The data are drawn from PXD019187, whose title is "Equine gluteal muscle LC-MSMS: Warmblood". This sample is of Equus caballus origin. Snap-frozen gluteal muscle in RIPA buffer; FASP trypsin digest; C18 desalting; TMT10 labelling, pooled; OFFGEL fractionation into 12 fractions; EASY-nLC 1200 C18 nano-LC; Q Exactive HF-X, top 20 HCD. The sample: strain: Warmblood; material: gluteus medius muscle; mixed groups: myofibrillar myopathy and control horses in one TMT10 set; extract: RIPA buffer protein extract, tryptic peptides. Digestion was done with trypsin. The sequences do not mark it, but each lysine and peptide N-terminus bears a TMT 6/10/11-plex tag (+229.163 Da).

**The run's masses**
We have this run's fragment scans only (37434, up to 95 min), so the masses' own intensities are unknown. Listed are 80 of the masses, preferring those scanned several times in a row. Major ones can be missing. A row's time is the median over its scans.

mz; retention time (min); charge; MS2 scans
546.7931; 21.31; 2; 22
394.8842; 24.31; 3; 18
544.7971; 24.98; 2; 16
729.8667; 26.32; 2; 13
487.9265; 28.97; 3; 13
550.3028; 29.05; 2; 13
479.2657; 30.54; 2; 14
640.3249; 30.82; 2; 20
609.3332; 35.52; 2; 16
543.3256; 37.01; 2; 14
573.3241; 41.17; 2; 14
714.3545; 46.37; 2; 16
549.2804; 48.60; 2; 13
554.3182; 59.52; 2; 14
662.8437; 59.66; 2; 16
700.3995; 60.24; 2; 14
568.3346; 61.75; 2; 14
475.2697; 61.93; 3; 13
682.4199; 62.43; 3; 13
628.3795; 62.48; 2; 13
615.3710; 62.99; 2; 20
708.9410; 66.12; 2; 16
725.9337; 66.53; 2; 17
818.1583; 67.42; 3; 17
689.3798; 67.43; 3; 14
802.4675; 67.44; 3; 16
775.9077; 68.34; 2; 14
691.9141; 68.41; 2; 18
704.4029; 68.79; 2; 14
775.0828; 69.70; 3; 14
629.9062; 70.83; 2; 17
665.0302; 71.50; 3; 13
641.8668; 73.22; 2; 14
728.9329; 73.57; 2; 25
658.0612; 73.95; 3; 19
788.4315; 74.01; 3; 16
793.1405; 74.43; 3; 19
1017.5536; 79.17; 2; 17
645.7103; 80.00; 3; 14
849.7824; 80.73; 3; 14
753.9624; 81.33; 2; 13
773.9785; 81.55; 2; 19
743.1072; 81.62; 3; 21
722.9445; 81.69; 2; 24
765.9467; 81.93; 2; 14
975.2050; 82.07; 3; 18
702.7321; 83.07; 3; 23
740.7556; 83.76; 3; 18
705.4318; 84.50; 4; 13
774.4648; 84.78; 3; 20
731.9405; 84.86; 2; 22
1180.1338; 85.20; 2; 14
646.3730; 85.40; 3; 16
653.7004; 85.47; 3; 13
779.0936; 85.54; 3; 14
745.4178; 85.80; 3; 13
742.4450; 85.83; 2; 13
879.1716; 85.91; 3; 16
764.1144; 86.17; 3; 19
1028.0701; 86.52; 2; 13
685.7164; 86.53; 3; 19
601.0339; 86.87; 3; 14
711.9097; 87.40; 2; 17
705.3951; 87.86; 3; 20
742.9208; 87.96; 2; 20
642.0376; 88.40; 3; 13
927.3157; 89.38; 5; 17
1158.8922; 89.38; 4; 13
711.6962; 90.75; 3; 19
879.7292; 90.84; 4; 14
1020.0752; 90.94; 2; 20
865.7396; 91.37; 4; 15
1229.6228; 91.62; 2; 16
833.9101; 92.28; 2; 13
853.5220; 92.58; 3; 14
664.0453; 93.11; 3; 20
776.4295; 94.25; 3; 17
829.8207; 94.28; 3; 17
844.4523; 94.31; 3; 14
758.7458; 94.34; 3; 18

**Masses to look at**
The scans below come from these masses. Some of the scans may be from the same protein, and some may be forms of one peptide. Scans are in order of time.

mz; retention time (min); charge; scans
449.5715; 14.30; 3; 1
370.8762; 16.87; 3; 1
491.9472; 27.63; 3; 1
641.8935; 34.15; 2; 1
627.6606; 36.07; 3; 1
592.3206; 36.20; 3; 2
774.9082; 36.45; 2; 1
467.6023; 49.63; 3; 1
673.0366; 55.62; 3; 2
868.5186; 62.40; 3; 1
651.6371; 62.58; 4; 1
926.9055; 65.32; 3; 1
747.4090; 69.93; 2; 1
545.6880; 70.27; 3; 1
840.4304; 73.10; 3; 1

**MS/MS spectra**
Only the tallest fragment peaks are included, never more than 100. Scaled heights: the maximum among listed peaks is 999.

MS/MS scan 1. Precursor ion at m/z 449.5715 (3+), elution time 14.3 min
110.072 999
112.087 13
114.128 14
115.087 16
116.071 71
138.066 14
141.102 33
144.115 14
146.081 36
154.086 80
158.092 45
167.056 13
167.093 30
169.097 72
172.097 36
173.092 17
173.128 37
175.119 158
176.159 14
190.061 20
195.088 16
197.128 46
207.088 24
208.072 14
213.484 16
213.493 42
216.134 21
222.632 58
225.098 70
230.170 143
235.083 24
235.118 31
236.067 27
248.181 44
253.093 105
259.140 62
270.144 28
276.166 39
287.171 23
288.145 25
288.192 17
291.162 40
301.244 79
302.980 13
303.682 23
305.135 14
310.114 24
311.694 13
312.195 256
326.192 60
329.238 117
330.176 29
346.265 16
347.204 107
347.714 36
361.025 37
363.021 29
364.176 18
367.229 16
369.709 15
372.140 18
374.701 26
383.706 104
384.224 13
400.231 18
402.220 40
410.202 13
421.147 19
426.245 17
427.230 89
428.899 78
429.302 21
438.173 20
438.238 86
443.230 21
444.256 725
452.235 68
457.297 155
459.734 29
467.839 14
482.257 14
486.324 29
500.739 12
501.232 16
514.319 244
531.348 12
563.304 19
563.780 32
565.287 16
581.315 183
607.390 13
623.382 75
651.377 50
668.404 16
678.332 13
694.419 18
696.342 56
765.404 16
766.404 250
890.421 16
Candidates:
* VQGHDHPATR [99%]
Protein: Inter-alpha-trypsin inhibitor heavy chain 4 (ITIH4, A0A3Q2H3F6)
Fragment ions: imm(H) at 110.07; y4 at 444.26; b5 at 766.40; b3 at 514.32; y5 at 581.32; y1 at 175.12; b2 at 457.30; intact tag at 230.17; b1 at 329.24; y3 at 347.20; internal HD at 253.09; b5^2+ at 383.71; y4-NH3 at 427.23; a1 at 301.24; a4 at 623.38; internal PA at 169.10; internal HD-CO at 225.10; b6^2+ at 452.24; y2-NH3 at 259.14; b4^2+ at 326.19; y4^2+ at 222.63; y6 at 696.34; b4 at 651.38; y1-NH3 at 158.09; y5^2+ at 291.16; y2 at 276.17; internal PA-CO at 141.10; internal HP at 235.12; internal GH-CO at 167.09; y3-NH3 at 330.18; a3 at 486.32; internal PAT at 270.14; b5-H2O^2+ at 374.70; internal GHD at 310.11; b6-H2O^2+ at 443.23; a2 at 429.30; internal QGHD at 438.17; y5-H2O at 563.30; y4-H2O at 426.25; internal AT at 173.09; internal GH at 195.09; y8 at 890.42; y9-NH3^2+ at 501.23; imm(R-NH3) at 112.09; y6-H2O at 678.33; y9-H2O^2+ at 500.74

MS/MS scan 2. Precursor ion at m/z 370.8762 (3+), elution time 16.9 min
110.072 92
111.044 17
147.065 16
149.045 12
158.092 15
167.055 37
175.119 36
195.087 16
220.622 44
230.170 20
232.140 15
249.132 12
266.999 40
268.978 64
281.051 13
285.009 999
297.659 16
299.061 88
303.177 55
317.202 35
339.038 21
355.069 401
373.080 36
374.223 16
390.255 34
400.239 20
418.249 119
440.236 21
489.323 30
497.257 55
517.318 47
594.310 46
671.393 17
Candidates:
* STVPGHAGR [99%]
Protein: Purine nucleoside phosphorylase (LOC100072592, F7AZD1)
Fragment ions: b2 at 418.25; imm(H) at 110.07; y3 at 303.18; y5 at 497.26; b3 at 517.32; y6 at 594.31; y4^2+ at 220.62; y1 at 175.12; b1 at 317.20; a2 at 390.26; a3 at 489.32; y4 at 440.24; intact tag at 230.17; b2-H2O at 400.24; b5 at 671.39; y6^2+ at 297.66; y1-NH3 at 158.09; y2 at 232.14; y5^2+ at 249.13

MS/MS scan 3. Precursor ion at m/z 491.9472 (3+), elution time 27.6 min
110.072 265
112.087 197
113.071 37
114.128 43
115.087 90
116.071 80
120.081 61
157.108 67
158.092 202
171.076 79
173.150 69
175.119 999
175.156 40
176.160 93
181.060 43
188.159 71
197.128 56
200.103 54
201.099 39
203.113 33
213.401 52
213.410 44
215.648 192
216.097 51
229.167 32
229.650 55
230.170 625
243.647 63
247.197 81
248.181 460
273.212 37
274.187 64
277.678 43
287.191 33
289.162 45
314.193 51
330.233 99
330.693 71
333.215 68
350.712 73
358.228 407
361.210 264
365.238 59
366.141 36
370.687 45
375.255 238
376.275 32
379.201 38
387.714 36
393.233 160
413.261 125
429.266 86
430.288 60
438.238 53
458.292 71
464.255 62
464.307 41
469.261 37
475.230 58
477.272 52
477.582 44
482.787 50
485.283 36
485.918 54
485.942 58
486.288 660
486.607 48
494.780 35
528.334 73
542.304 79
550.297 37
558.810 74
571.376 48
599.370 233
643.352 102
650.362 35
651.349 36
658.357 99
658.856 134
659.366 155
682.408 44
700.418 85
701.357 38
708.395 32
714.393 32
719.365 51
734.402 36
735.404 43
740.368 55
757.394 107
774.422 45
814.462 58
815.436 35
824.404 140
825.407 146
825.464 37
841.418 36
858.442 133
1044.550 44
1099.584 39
Candidates:
* QQLTNTEVRR [99%]
Protein: Dynamin-like GTPase OPA1, mitochondrial (OPA1, A0A9L0REY0)
Fragment ions: y1 at 175.12; b2 at 486.29; intact tag at 230.17; b1 at 358.23; b3 at 599.37; y1-NH3 at 158.09; imm(R-NH3) at 112.09; y3^2+ at 215.65; y7-NH3 at 858.44; y3-NH3 at 413.26; y6-NH3 at 757.39; y5-NH3 at 643.35; a1 at 330.23; b4 at 700.42; y4-NH3 at 542.30; y9^2+ at 558.81; y5^2+ at 330.69; a2 at 458.29; y1-H2O at 157.11; y3 at 430.29; precursor-H2O^3+ at 485.94; b5 at 814.46; y7^2+ at 438.24; y2-NH3 at 314.19; internal TN at 216.10; a3 at 571.38; y6 at 774.42; b7 at 1044.55; b4-H2O at 682.41; y9-NH3 at 1099.58; y6-NH3^2+ at 379.20; b2-NH3 at 469.26; y9-NH3^2+ at 550.30; y6^2+ at 387.71; b9^2+ at 650.36; y8^2+ at 494.78

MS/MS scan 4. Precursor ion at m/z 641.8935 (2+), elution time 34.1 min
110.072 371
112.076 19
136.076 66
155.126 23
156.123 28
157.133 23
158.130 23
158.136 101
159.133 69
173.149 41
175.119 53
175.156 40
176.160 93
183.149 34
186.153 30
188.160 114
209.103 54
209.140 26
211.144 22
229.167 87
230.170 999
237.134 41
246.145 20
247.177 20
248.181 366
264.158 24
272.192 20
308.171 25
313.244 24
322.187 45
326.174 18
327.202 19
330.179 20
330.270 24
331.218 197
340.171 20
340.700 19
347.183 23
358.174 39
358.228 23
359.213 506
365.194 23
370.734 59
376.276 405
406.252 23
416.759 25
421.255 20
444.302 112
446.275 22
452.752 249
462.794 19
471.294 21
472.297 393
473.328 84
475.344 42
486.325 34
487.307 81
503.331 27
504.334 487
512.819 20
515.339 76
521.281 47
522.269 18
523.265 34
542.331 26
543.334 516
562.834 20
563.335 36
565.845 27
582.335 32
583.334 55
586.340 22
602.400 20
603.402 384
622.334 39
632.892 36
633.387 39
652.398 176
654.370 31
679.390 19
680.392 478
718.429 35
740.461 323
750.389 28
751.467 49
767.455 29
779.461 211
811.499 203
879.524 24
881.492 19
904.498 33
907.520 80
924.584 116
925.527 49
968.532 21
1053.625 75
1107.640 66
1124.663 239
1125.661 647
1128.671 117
Candidates:
* ELAHVQK [99%]
Protein: Myosin-binding protein H (MYBPH, F6VIP2)
Fragment ions: intact tag at 230.17; b3 at 543.33; b1 at 359.21; y2 at 504.33; b4 at 680.39; y1 at 376.28; b2 at 472.30; y3 at 603.40; imm(H) at 110.07; y4 at 740.46; b5 at 779.46; y5 at 811.50; a1 at 331.22; a4 at 652.40; y6 at 924.58; a2 at 444.30; y2-NH3 at 487.31; b6 at 907.52; a3 at 515.34; y4^2+ at 370.73; internal AH at 209.10; a5 at 751.47; internal LAH at 322.19; internal HV at 237.13; precursor-NH3^2+ at 633.39; precursor-H2O^2+ at 632.89; y2-H2O at 486.33; internal HV-CO at 209.14; internal AHV at 308.17; a6 at 879.52; internal HVQ at 365.19; y5^2+ at 406.25; internal LAHV at 421.26; b4^2+ at 340.70; y6^2+ at 462.79

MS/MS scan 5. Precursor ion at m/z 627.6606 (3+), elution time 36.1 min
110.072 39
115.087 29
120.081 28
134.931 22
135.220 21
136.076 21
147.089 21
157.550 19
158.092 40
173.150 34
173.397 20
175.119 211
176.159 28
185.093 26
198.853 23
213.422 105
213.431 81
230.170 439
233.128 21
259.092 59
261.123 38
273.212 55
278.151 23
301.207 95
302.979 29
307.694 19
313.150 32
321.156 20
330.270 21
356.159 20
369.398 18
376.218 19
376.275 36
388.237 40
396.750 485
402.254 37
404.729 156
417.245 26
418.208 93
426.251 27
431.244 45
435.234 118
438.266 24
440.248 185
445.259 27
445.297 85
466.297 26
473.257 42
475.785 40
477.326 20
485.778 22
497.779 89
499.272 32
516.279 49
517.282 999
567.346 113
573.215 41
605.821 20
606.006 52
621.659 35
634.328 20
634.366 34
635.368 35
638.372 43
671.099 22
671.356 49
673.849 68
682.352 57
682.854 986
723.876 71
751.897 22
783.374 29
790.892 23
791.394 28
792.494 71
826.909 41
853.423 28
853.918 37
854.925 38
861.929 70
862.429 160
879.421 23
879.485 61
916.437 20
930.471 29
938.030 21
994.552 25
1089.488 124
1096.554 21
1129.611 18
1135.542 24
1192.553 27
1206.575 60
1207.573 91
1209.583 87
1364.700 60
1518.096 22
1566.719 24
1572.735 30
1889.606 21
Candidates:
* ATDPGSESDKPYR [99%]
Protein: Dynamin-like GTPase OPA1, mitochondrial (OPA1, A0A9L0REY0)
Fragment ions: b3 at 517.28; y10^2+ at 682.85; y4^2+ at 396.75; intact tag at 230.17; y1 at 175.12; b9 at 1089.49; y3 at 435.23; b1 at 301.21; y3-NH3 at 418.21; y6^2+ at 497.78; b10^2+ at 723.88; y4 at 792.49; y10-H2O^2+ at 673.85; y10 at 1364.70; a1 at 273.21; b5 at 671.36; internal PGSESD at 573.22; y1-NH3 at 158.09; y4-NH3^2+ at 388.24; internal PY at 261.12; b2 at 402.25; precursor-H2O^3+ at 621.66; b3-H2O at 499.27; y12^2+ M+1 at 791.39; y5-H2O^2+ at 445.26; y6 at 994.55; y12^2+ at 790.89; internal PY-CO at 233.13; imm(Y) at 136.08; y8^2+ at 605.82; y9^2+ at 634.33; y2-NH3 at 321.16

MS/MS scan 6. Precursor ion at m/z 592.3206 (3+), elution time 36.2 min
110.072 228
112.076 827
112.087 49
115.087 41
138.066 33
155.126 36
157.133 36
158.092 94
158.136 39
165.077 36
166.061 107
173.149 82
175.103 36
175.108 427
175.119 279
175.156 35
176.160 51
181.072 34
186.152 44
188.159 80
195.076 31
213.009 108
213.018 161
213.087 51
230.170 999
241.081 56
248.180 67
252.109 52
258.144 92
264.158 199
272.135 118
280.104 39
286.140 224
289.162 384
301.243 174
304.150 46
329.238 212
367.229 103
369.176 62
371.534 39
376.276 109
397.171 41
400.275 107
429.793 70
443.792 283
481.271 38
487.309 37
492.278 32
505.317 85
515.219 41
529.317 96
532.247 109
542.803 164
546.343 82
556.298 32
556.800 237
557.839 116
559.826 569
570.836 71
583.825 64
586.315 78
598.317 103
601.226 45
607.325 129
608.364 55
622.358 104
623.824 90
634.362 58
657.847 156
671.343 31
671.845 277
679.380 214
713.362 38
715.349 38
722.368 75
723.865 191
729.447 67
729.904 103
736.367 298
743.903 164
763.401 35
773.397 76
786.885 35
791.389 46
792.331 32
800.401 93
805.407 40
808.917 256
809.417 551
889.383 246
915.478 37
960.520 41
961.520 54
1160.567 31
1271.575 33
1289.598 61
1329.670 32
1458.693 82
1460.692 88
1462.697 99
Candidates:
* VAEKPMENENR [99%]
Protein: Inter-alpha-trypsin inhibitor heavy chain 4 (ITIH4, A0A3Q2H3F6)
Fragment ions: intact tag at 230.17; y2 at 289.16; b4^2+ at 443.79; y1 at 175.12; y7 at 889.38; b8^2+ at 679.38; b1 at 329.24; y10^2+ at 723.87; a1 at 301.24; b9^2+ at 743.90; y2-NH3 at 272.14; b6^2+ at 557.84; y4 at 532.25; b2 at 400.28; b7^2+ at 622.36; b3 at 529.32; y1-NH3 at 158.09; y8^2+ at 623.82; precursor-H2O^3+ at 586.32; imm(R-NH3) at 112.09; internal PMENE at 601.23; y4-NH3 at 515.22; y10-NH3^2+ at 715.35; y6 at 792.33

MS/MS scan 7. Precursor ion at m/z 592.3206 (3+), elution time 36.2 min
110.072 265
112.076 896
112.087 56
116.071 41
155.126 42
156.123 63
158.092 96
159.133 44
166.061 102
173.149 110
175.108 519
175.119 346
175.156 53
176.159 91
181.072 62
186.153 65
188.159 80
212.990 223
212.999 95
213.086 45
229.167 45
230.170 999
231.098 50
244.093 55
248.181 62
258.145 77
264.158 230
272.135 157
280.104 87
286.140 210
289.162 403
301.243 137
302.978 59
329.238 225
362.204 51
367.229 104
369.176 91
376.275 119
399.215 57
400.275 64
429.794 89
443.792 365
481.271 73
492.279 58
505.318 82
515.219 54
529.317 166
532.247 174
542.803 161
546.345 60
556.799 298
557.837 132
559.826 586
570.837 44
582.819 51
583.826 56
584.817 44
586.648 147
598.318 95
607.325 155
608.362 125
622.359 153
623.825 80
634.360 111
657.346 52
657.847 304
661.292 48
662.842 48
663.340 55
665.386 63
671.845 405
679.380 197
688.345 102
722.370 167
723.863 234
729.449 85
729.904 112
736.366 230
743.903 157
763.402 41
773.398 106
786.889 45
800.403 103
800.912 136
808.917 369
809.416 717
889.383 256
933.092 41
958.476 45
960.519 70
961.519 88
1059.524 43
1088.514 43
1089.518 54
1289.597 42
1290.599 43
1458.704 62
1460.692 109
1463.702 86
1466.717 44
The same precursor as scan 6 and at about the same time. Recurring here: scan 6's b8^2+, b9^2+, y1, y2, y4, y7, y8^2+ and y10^2+.
Candidates:
* VAEKPMENENR [99%]
Protein: Inter-alpha-trypsin inhibitor heavy chain 4 (ITIH4, A0A3Q2H3F6)
Fragment ions: intact tag at 230.17; y2 at 289.16; b4^2+ at 443.79; y1 at 175.12; y7 at 889.38; y10^2+ at 723.86; b1 at 329.24; b8^2+ at 679.38; y4 at 532.25; b3 at 529.32; y2-NH3 at 272.14; b9^2+ at 743.90; b7^2+ at 622.36; precursor-NH3^3+ at 586.65; a1 at 301.24; b6^2+ at 557.84; y9^2+ at 688.35; y1-NH3 at 158.09; y8^2+ at 623.83; b2 at 400.28; imm(R-NH3) at 112.09; y4-NH3 at 515.22; y5 at 661.29

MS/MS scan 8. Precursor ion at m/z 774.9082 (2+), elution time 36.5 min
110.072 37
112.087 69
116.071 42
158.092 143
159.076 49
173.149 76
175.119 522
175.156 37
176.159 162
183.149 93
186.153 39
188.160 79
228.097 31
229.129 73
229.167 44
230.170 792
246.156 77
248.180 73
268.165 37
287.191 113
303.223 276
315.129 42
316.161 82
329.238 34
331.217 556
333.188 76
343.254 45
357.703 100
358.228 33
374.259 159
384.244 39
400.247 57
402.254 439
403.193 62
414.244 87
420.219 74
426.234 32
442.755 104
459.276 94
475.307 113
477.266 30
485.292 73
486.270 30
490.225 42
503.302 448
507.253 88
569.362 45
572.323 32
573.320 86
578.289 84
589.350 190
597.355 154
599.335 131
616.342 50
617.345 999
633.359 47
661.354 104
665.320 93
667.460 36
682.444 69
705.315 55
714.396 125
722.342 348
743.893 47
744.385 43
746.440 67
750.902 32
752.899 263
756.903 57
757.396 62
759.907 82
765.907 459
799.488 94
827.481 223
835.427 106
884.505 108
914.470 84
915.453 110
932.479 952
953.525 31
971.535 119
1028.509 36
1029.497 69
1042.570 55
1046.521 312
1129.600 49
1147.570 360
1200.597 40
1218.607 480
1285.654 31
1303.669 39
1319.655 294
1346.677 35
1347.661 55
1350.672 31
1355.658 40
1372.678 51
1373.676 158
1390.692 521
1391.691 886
Candidates:
* TTSLQDGQSAVGR [45%]
* M[Oxidation]SNRTPGPSSLR with an M+1 precursor [25%]
* TTSLQGDQSAVGR [5%]
* other [25%]
Protein: Growth factor receptor-bound protein 14 (GRB14, F6U3U8), if the peptide is right
Fragment ions (top candidate): y6 at 617.35; b7 at 932.48; intact tag at 230.17; b1 at 331.22; y1 at 175.12; b10 at 1218.61; precursor-H2O^2+ at 765.91; y4 at 402.25; b9 at 1147.57; a1 at 303.22; y1-NH3 at 158.09; y6-H2O at 599.34; b7-NH3 at 915.45; y10-NH3^2+ at 507.25; b2-H2O at 414.24; b7-H2O at 914.47; imm(R-NH3) at 112.09; b8-H2O at 1042.57; b9-H2O at 1129.60; b10-H2O at 1200.60

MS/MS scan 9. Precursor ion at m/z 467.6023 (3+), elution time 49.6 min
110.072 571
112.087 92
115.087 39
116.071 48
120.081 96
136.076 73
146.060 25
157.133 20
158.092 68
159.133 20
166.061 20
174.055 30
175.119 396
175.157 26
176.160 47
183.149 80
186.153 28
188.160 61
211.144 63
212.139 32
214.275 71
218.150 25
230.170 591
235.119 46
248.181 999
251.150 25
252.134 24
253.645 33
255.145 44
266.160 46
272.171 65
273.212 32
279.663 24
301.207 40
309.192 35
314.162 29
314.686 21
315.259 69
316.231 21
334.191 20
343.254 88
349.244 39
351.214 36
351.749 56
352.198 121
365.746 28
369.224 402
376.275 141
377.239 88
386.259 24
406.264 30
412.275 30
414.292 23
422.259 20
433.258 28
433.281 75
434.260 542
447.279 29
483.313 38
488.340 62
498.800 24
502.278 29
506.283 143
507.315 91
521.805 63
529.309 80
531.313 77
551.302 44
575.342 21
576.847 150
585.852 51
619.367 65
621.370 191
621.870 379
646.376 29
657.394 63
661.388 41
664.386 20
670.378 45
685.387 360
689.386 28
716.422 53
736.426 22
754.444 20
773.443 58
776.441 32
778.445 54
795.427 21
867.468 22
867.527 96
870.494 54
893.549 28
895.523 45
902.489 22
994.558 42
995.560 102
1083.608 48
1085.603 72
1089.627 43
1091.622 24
Candidates:
* FGPPGPLHPPR [99%]
Protein: Inter-alpha-trypsin inhibitor heavy chain 4 (ITIH4, A0A3Q2H3F6)
Fragment ions: intact tag at 230.17; imm(H) at 110.07; b2 at 434.26; y3 at 369.22; y1 at 175.12; b5 at 685.39; y4 at 506.28; y3-NH3 at 352.20; a7 at 867.53; imm(F) at 120.08; imm(R-NH3) at 112.09; b1 at 377.24; b3 at 531.31; y1-NH3 at 158.09; y5 at 619.37; y2 at 272.17; a5 at 657.39; y7 at 773.44; y8 at 870.49; y6 at 716.42; b7 at 895.52; y2-NH3 at 255.15; a1 at 349.24; y3-H2O at 351.21; y4^2+ at 253.65; a2 at 406.26; internal PGPLH at 502.28; internal GPP at 252.13

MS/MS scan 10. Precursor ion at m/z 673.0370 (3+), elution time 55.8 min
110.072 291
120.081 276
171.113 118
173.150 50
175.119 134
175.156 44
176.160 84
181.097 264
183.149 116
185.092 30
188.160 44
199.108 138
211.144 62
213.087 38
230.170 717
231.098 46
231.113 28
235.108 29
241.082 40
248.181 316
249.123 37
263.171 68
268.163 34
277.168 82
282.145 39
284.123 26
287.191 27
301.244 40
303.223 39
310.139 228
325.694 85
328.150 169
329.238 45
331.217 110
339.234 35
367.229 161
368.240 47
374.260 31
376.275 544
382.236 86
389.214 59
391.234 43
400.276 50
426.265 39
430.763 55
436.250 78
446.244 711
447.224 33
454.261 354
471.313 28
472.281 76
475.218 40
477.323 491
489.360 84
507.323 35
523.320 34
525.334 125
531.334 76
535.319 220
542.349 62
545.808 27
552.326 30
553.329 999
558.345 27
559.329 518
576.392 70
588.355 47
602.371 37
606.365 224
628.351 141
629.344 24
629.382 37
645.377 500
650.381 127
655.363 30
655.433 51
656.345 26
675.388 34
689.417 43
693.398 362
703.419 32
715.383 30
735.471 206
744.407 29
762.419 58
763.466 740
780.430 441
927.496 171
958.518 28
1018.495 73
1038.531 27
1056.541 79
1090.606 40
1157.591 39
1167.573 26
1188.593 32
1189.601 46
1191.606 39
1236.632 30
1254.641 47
Candidates:
* HSVPLPTEFSSETK [99%]
Protein: MICOS complex subunit (K9K206)
Fragment ions: b3 at 553.33; b5 at 763.47; intact tag at 230.17; y1 at 376.28; y2 at 477.32; y5 at 780.43; y4 at 693.40; b2 at 454.26; imm(H) at 110.07; imm(F) at 120.08; internal PT-H2O at 181.10; internal PTE-H2O at 310.14; y3 at 606.37; b3-H2O at 535.32; a5 at 735.47; y6 at 927.50; internal PTE at 328.15; b1 at 367.23; internal PT at 199.11; b4 at 650.38; a3 at 525.33; internal PT-CO at 171.11; internal PL-CO at 183.15; b5^2+ at 382.24; b4^2+ at 325.69; b3^2+ at 277.17; y7 at 1056.54; b2-H2O at 436.25; b7-H2O^2+ at 472.28; internal PL at 211.14; y5-H2O at 762.42; b6^2+ at 430.76; y3-H2O at 588.36; y9 at 1254.64; internal TE at 231.10; internal PTEF at 475.22; b8 at 1090.61; y8 at 1157.59; a2 at 426.27; internal TE-H2O at 213.09; a1 at 339.23; b3-H2O^2+ at 268.16; y4-H2O at 675.39; y9-H2O at 1236.63; internal FS at 235.11; y7-H2O at 1038.53; b8^2+ at 545.81
Another precursor seems to contribute: VAAAFPGDVDR, 2+, precursor 673.86. Ions: y1 at 175.12; y3 at 389.21; b2 at 400.28; b3 at 471.31; b4 at 542.35; b5 at 689.42; b8 at 958.52; y10 at 1018.50

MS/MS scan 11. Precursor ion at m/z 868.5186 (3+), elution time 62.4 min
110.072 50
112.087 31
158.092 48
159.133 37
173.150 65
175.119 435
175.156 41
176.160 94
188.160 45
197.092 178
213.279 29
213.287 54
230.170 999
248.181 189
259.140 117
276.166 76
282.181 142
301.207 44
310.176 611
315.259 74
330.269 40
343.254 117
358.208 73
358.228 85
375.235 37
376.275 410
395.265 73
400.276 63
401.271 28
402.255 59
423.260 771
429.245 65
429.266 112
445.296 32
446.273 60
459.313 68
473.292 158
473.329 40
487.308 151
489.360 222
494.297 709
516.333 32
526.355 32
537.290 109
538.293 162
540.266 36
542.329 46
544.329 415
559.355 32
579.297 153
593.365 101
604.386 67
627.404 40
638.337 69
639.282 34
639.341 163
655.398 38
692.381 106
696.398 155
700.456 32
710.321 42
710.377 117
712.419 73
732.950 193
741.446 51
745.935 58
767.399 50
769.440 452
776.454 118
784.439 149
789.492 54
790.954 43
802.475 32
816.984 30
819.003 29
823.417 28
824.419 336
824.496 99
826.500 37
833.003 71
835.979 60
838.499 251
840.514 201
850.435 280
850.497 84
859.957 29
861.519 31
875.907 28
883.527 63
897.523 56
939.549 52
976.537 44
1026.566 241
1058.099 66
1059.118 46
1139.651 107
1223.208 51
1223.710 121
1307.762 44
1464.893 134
Candidates:
* LGSPAEIEIPAKTPHDLK [99%]
Protein: MICOS complex subunit (K9K206)
Fragment ions: intact tag at 230.17; y1 at 376.28; y5 at 838.50; b8 at 1026.57; y2 at 489.36; y9^2+ at 732.95; b3 at 487.31; b6 at 784.44; internal IPA at 282.18; y9 at 1464.89; b1 at 343.25; b9 at 1139.65; b12-NH3^2+ at 824.50; a1 at 315.26; b12^2+ at 833.00; a3 at 459.31; y3 at 604.39; b16^2+ at 1058.10; b13^2+ at 883.53; b2 at 400.28; b7 at 897.52; y10^2+ at 789.49; y6 at 939.55; y4 at 741.45; imm(H) at 110.07; y15^2+ at 1059.12; a5 at 627.40; b5 at 655.40; internal PAEIE at 540.27; internal PAK at 526.36; internal PAKTPH at 861.52

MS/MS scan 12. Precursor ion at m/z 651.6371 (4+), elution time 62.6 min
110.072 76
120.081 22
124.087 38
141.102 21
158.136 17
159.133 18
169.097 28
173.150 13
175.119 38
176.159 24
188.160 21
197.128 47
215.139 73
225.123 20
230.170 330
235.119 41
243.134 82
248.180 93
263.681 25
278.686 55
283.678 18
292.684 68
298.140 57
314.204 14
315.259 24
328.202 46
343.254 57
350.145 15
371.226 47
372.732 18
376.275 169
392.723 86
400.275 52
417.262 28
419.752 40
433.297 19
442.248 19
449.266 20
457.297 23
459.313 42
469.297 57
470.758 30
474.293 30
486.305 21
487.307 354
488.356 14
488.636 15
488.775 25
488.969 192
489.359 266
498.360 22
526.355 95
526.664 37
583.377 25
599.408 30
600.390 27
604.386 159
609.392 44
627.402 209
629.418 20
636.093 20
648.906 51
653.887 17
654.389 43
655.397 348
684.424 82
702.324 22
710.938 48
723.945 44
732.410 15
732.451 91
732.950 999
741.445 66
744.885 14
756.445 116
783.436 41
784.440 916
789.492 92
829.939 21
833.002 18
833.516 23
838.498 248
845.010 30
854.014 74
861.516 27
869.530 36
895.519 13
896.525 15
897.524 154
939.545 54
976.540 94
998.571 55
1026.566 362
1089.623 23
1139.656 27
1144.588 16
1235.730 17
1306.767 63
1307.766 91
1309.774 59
The same neutral mass as scan 11, in a different charge state and at about the same time. Recurring here: that scan's y1, y2, y3, y4, y5, y6, y9^2+ and y10^2+.
Candidates:
* LGSPAEIEIPAKTPHDLK [99%]
Protein: MICOS complex subunit (K9K206)
Fragment ions: y9^2+ at 732.95; b6 at 784.44; b8 at 1026.57; b3 at 487.31; b5 at 655.40; intact tag at 230.17; y2 at 489.36; y5 at 838.50; a5 at 627.40; y9^3+ at 488.97; y1 at 376.28; y3 at 604.39; b7 at 897.52; a6 at 756.45; internal PAK at 526.36; y10^2+ at 789.49; y8^2+ at 684.42; internal EI at 243.13; imm(H) at 110.07; y11^2+ at 854.01; internal EI-CO at 215.14; y4 at 741.45; internal PAE at 298.14; b1 at 343.25; b3-H2O at 469.30; a8 at 998.57; y6 at 939.55; b2 at 400.28; y7^2+ at 648.91; y4^2+ at 371.23; y9-H2O^2+ at 723.95; a3 at 459.31; internal PH at 235.12; y5^2+ at 419.75; y10^3+ at 526.66; a7 at 869.53; y11-H2O^2+ at 845.01; internal PA at 169.10; internal PAKTPH at 861.52; b9 at 1139.66; a1 at 315.26; b12^2+ M+1 at 833.52; internal PA-CO at 141.10; internal EI-H2O at 225.12; b12^2+ at 833.00; internal PHD at 350.15

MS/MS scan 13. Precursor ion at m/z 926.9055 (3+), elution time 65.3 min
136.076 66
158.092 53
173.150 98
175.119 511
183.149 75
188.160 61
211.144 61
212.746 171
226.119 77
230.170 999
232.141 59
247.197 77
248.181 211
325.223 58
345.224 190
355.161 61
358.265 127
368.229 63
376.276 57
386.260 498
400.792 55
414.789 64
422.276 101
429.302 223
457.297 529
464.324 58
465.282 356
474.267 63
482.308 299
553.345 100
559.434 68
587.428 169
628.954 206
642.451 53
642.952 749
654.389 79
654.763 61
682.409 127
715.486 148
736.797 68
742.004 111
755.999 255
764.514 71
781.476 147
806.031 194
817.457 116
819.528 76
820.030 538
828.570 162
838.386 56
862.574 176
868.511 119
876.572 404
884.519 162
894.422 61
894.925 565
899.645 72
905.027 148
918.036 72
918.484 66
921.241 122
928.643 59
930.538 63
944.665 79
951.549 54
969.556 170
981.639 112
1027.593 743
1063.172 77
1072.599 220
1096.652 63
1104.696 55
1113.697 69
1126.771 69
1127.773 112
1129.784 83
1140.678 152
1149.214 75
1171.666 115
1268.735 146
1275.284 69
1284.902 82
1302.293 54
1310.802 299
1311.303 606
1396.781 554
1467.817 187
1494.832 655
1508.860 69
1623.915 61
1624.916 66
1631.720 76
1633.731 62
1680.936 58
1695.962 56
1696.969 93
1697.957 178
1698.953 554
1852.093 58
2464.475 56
Candidates:
* KQLVKPEQLPIYTAPPLR [99%]
Protein: MICOS complex subunit (K9K206)
Fragment ions: intact tag at 230.17; b5^2+ at 642.95; y9 at 1027.59; y13 at 1494.83; b8^2+ at 820.03; y1 at 175.12; b9^2+ at 876.57; y4-NH3 at 465.28; y4 at 482.31; b7^2+ at 756.00; b1 at 587.43; b3 at 828.57; y10 at 1140.68; b2 at 715.49; y11 at 1268.74; precursor-NH3^3+ at 921.24; y7 at 817.46; b11^2+ at 981.64; y5 at 553.35; b5 at 1284.90; y6 at 654.39; b12^2+ at 1063.17; b14^2+ at 1149.21; y14-NH3^2+ at 918.04; b13^2+ at 1113.70; a1 at 559.43; imm(Y) at 136.08; b3^2+ at 414.79; y8 at 930.54; y3-NH3 at 368.23; y17^2+ at 1096.65; internal PEQ at 355.16; b4^2+ at 464.32; y14 at 1852.09; b13-H2O^2+ at 1104.70; y1-NH3 at 158.09

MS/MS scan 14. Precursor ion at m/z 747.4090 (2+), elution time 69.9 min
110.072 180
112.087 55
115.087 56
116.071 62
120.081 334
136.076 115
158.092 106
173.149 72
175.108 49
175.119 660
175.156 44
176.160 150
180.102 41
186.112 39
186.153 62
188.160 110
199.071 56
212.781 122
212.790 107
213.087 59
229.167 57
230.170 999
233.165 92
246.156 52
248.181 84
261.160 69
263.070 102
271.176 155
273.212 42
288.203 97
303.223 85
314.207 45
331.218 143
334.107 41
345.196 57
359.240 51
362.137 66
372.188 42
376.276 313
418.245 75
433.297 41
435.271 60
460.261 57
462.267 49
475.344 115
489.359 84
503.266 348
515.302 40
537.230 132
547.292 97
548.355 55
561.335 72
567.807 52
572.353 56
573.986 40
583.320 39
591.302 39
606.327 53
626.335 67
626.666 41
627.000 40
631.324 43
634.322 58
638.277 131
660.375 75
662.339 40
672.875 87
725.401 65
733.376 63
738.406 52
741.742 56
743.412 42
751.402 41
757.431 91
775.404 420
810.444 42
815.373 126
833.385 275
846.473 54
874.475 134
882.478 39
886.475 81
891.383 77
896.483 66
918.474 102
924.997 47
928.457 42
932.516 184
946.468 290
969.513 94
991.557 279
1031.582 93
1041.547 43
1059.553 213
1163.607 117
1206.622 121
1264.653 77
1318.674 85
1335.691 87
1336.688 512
Candidates:
* TGDQDSILFIR [99%]
Protein: Myosin-binding protein H (MYBPH, F6VIP2)
Fragment ions: intact tag at 230.17; y1 at 175.12; b3 at 503.27; imm(F) at 120.08; b7 at 946.47; y8 at 991.56; b6 at 833.39; b8 at 1059.55; y2-NH3 at 271.18; b1 at 331.22; b6-H2O at 815.37; b9 at 1206.62; y10 at 1163.61; y1-NH3 at 158.09; a7 at 918.47; y2 at 288.20; a1 at 303.22; y3-NH3 at 418.25; y3 at 435.27; y4 at 548.36; imm(R-NH3) at 112.09; y7-NH3 at 846.47; precursor-H2O^2+ at 738.41; internal SIL at 314.21; b8-H2O at 1041.55; b4 at 631.32; b7-H2O at 928.46

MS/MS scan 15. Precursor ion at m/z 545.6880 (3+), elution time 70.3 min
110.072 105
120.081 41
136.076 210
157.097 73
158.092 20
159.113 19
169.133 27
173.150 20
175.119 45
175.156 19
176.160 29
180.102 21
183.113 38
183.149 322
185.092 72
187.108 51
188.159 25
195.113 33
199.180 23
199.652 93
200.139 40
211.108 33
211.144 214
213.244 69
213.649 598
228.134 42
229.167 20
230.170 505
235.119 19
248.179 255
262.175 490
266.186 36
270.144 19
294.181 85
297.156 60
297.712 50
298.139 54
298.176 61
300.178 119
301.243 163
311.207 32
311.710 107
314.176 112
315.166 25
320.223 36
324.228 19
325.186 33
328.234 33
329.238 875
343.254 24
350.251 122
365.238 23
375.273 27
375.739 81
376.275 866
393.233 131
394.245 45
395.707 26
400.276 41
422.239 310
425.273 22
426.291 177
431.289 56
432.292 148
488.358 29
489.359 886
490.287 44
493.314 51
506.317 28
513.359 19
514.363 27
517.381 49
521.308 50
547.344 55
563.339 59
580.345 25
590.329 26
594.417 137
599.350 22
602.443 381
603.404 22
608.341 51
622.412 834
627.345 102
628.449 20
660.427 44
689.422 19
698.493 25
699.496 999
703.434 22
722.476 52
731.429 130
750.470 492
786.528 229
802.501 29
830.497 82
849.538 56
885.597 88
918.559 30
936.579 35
Candidates:
* KANRLAFK [45%]
* RVIRPFFLK with an M+1 precursor [10%]
* other [45%]
Protein: Protein LTV1 homolog (LTV1, F7DC99), if the peptide is right
Fragment ions (top candidate): y1 at 376.28; intact tag at 230.17; y2^2+ at 262.18; y5^2+ at 432.29; imm(F) at 120.08; y2-NH3 at 506.32

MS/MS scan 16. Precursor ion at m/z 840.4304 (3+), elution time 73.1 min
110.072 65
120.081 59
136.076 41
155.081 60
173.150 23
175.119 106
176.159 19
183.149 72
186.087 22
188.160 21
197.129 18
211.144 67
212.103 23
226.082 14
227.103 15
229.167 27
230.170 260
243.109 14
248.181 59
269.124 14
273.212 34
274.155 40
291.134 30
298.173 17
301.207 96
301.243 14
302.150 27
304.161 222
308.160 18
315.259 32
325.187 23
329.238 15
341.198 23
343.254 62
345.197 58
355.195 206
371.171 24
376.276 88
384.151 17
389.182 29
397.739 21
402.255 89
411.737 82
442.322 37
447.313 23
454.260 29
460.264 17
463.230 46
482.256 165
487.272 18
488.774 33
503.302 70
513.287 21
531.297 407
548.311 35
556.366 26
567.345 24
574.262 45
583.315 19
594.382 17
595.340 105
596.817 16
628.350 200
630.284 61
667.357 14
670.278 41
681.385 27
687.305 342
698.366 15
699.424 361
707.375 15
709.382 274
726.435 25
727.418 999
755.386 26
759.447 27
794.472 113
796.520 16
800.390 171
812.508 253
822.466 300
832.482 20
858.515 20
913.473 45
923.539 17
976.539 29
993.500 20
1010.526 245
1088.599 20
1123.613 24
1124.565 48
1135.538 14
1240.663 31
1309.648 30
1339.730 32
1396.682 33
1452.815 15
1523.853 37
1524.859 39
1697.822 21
Candidates:
* DHINLPGFSGQNPLIGPNDER [99%]
Protein: Purine nucleoside phosphorylase (LOC100072592, F7AZD1)
Fragment ions: y6 at 687.31; b5 at 822.47; b4 at 709.38; intact tag at 230.17; y9 at 1010.53; y2 at 304.16; b4^2+ at 355.20; y7 at 800.39; b2 at 482.26; a5 at 794.47; y1 at 175.12; b3 at 595.34; b5^2+ at 411.74; imm(H) at 110.07; y5 at 630.28; imm(F) at 120.08; b1 at 345.20; y10 at 1124.57; y8 at 913.47; internal PGFSGQ at 574.26; y6-NH3 at 670.28; b7^2+ at 488.77; y13 at 1396.68; y12 at 1309.65; internal PGFS at 389.18; b7 at 976.54; a2 at 454.26; a4 at 681.39; internal PGF at 302.15; b12^2+ at 755.39; a3 at 567.35; b8 at 1123.61; internal NLP at 325.19; y16 at 1697.82; y9-NH3 at 993.50; internal GPND at 384.15; b6^2+ at 460.26; b3^2+ at 298.17; b9-H2O^2+ at 596.82; b11^2+ at 698.37; internal GPN at 269.12

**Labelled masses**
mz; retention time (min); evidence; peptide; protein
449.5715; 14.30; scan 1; VQGHDHPATR; ITIH4
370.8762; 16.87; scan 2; STVPGHAGR; Purine nucleoside phosphorylase (F7AZD1)
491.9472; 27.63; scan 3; QQLTNTEVRR; OPA1
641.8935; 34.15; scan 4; ELAHVQK; MYBPH
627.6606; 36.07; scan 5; ATDPGSESDKPYR; OPA1
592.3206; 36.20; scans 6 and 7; VAEKPMENENR; ITIH4
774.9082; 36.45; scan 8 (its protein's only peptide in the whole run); TTSLQDGQSAVGR (only a guess); GRB14, if the peptide is right (rests on one peptide)
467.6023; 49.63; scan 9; FGPPGPLHPPR; ITIH4
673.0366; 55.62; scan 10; HSVPLPTEFSSETK; MICOS complex subunit (K9K206)
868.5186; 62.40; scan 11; LGSPAEIEIPAKTPHDLK; MICOS complex subunit (K9K206)
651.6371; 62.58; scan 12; LGSPAEIEIPAKTPHDLK; MICOS complex subunit (K9K206)
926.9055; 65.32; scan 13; KQLVKPEQLPIYTAPPLR; MICOS complex subunit (K9K206)
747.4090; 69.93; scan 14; TGDQDSILFIR; MYBPH
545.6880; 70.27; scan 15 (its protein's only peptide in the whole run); KANRLAFK (only a guess); LTV1, if the peptide is right (rests on one peptide)
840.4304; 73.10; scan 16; DHINLPGFSGQNPLIGPNDER; Purine nucleoside phosphorylase (F7AZD1)

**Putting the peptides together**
- Scans 1, 6, 7 and 9: 3 peptides of Inter-alpha-trypsin inhibitor heavy chain 4 (ITIH4, A0A3Q2H3F6). These scans cover residues 680-690, 728-738 and 953-962 of its 984 residues.
- Scans 2 and 16: 2 peptides of Purine nucleoside phosphorylase (LOC100072592, F7AZD1). These scans cover residues 59-67 and 134-154 of its 289 residues.
- Scans 3 and 5: 2 peptides of Dynamin-like GTPase OPA1, mitochondrial (OPA1, A0A9L0REY0). These scans cover residues 213-225 and 985-994 of its 1049 residues.
- Scans 4 and 14: 2 peptides of Myosin-binding protein H (MYBPH, F6VIP2). These scans cover residues 266-276 and 399-405 of its 519 residues.
- Scans 10, 11, 12 and 13: 3 peptides of MICOS complex subunit (K9K206). These scans cover residues 28-45 and 196-227 of its 263 residues.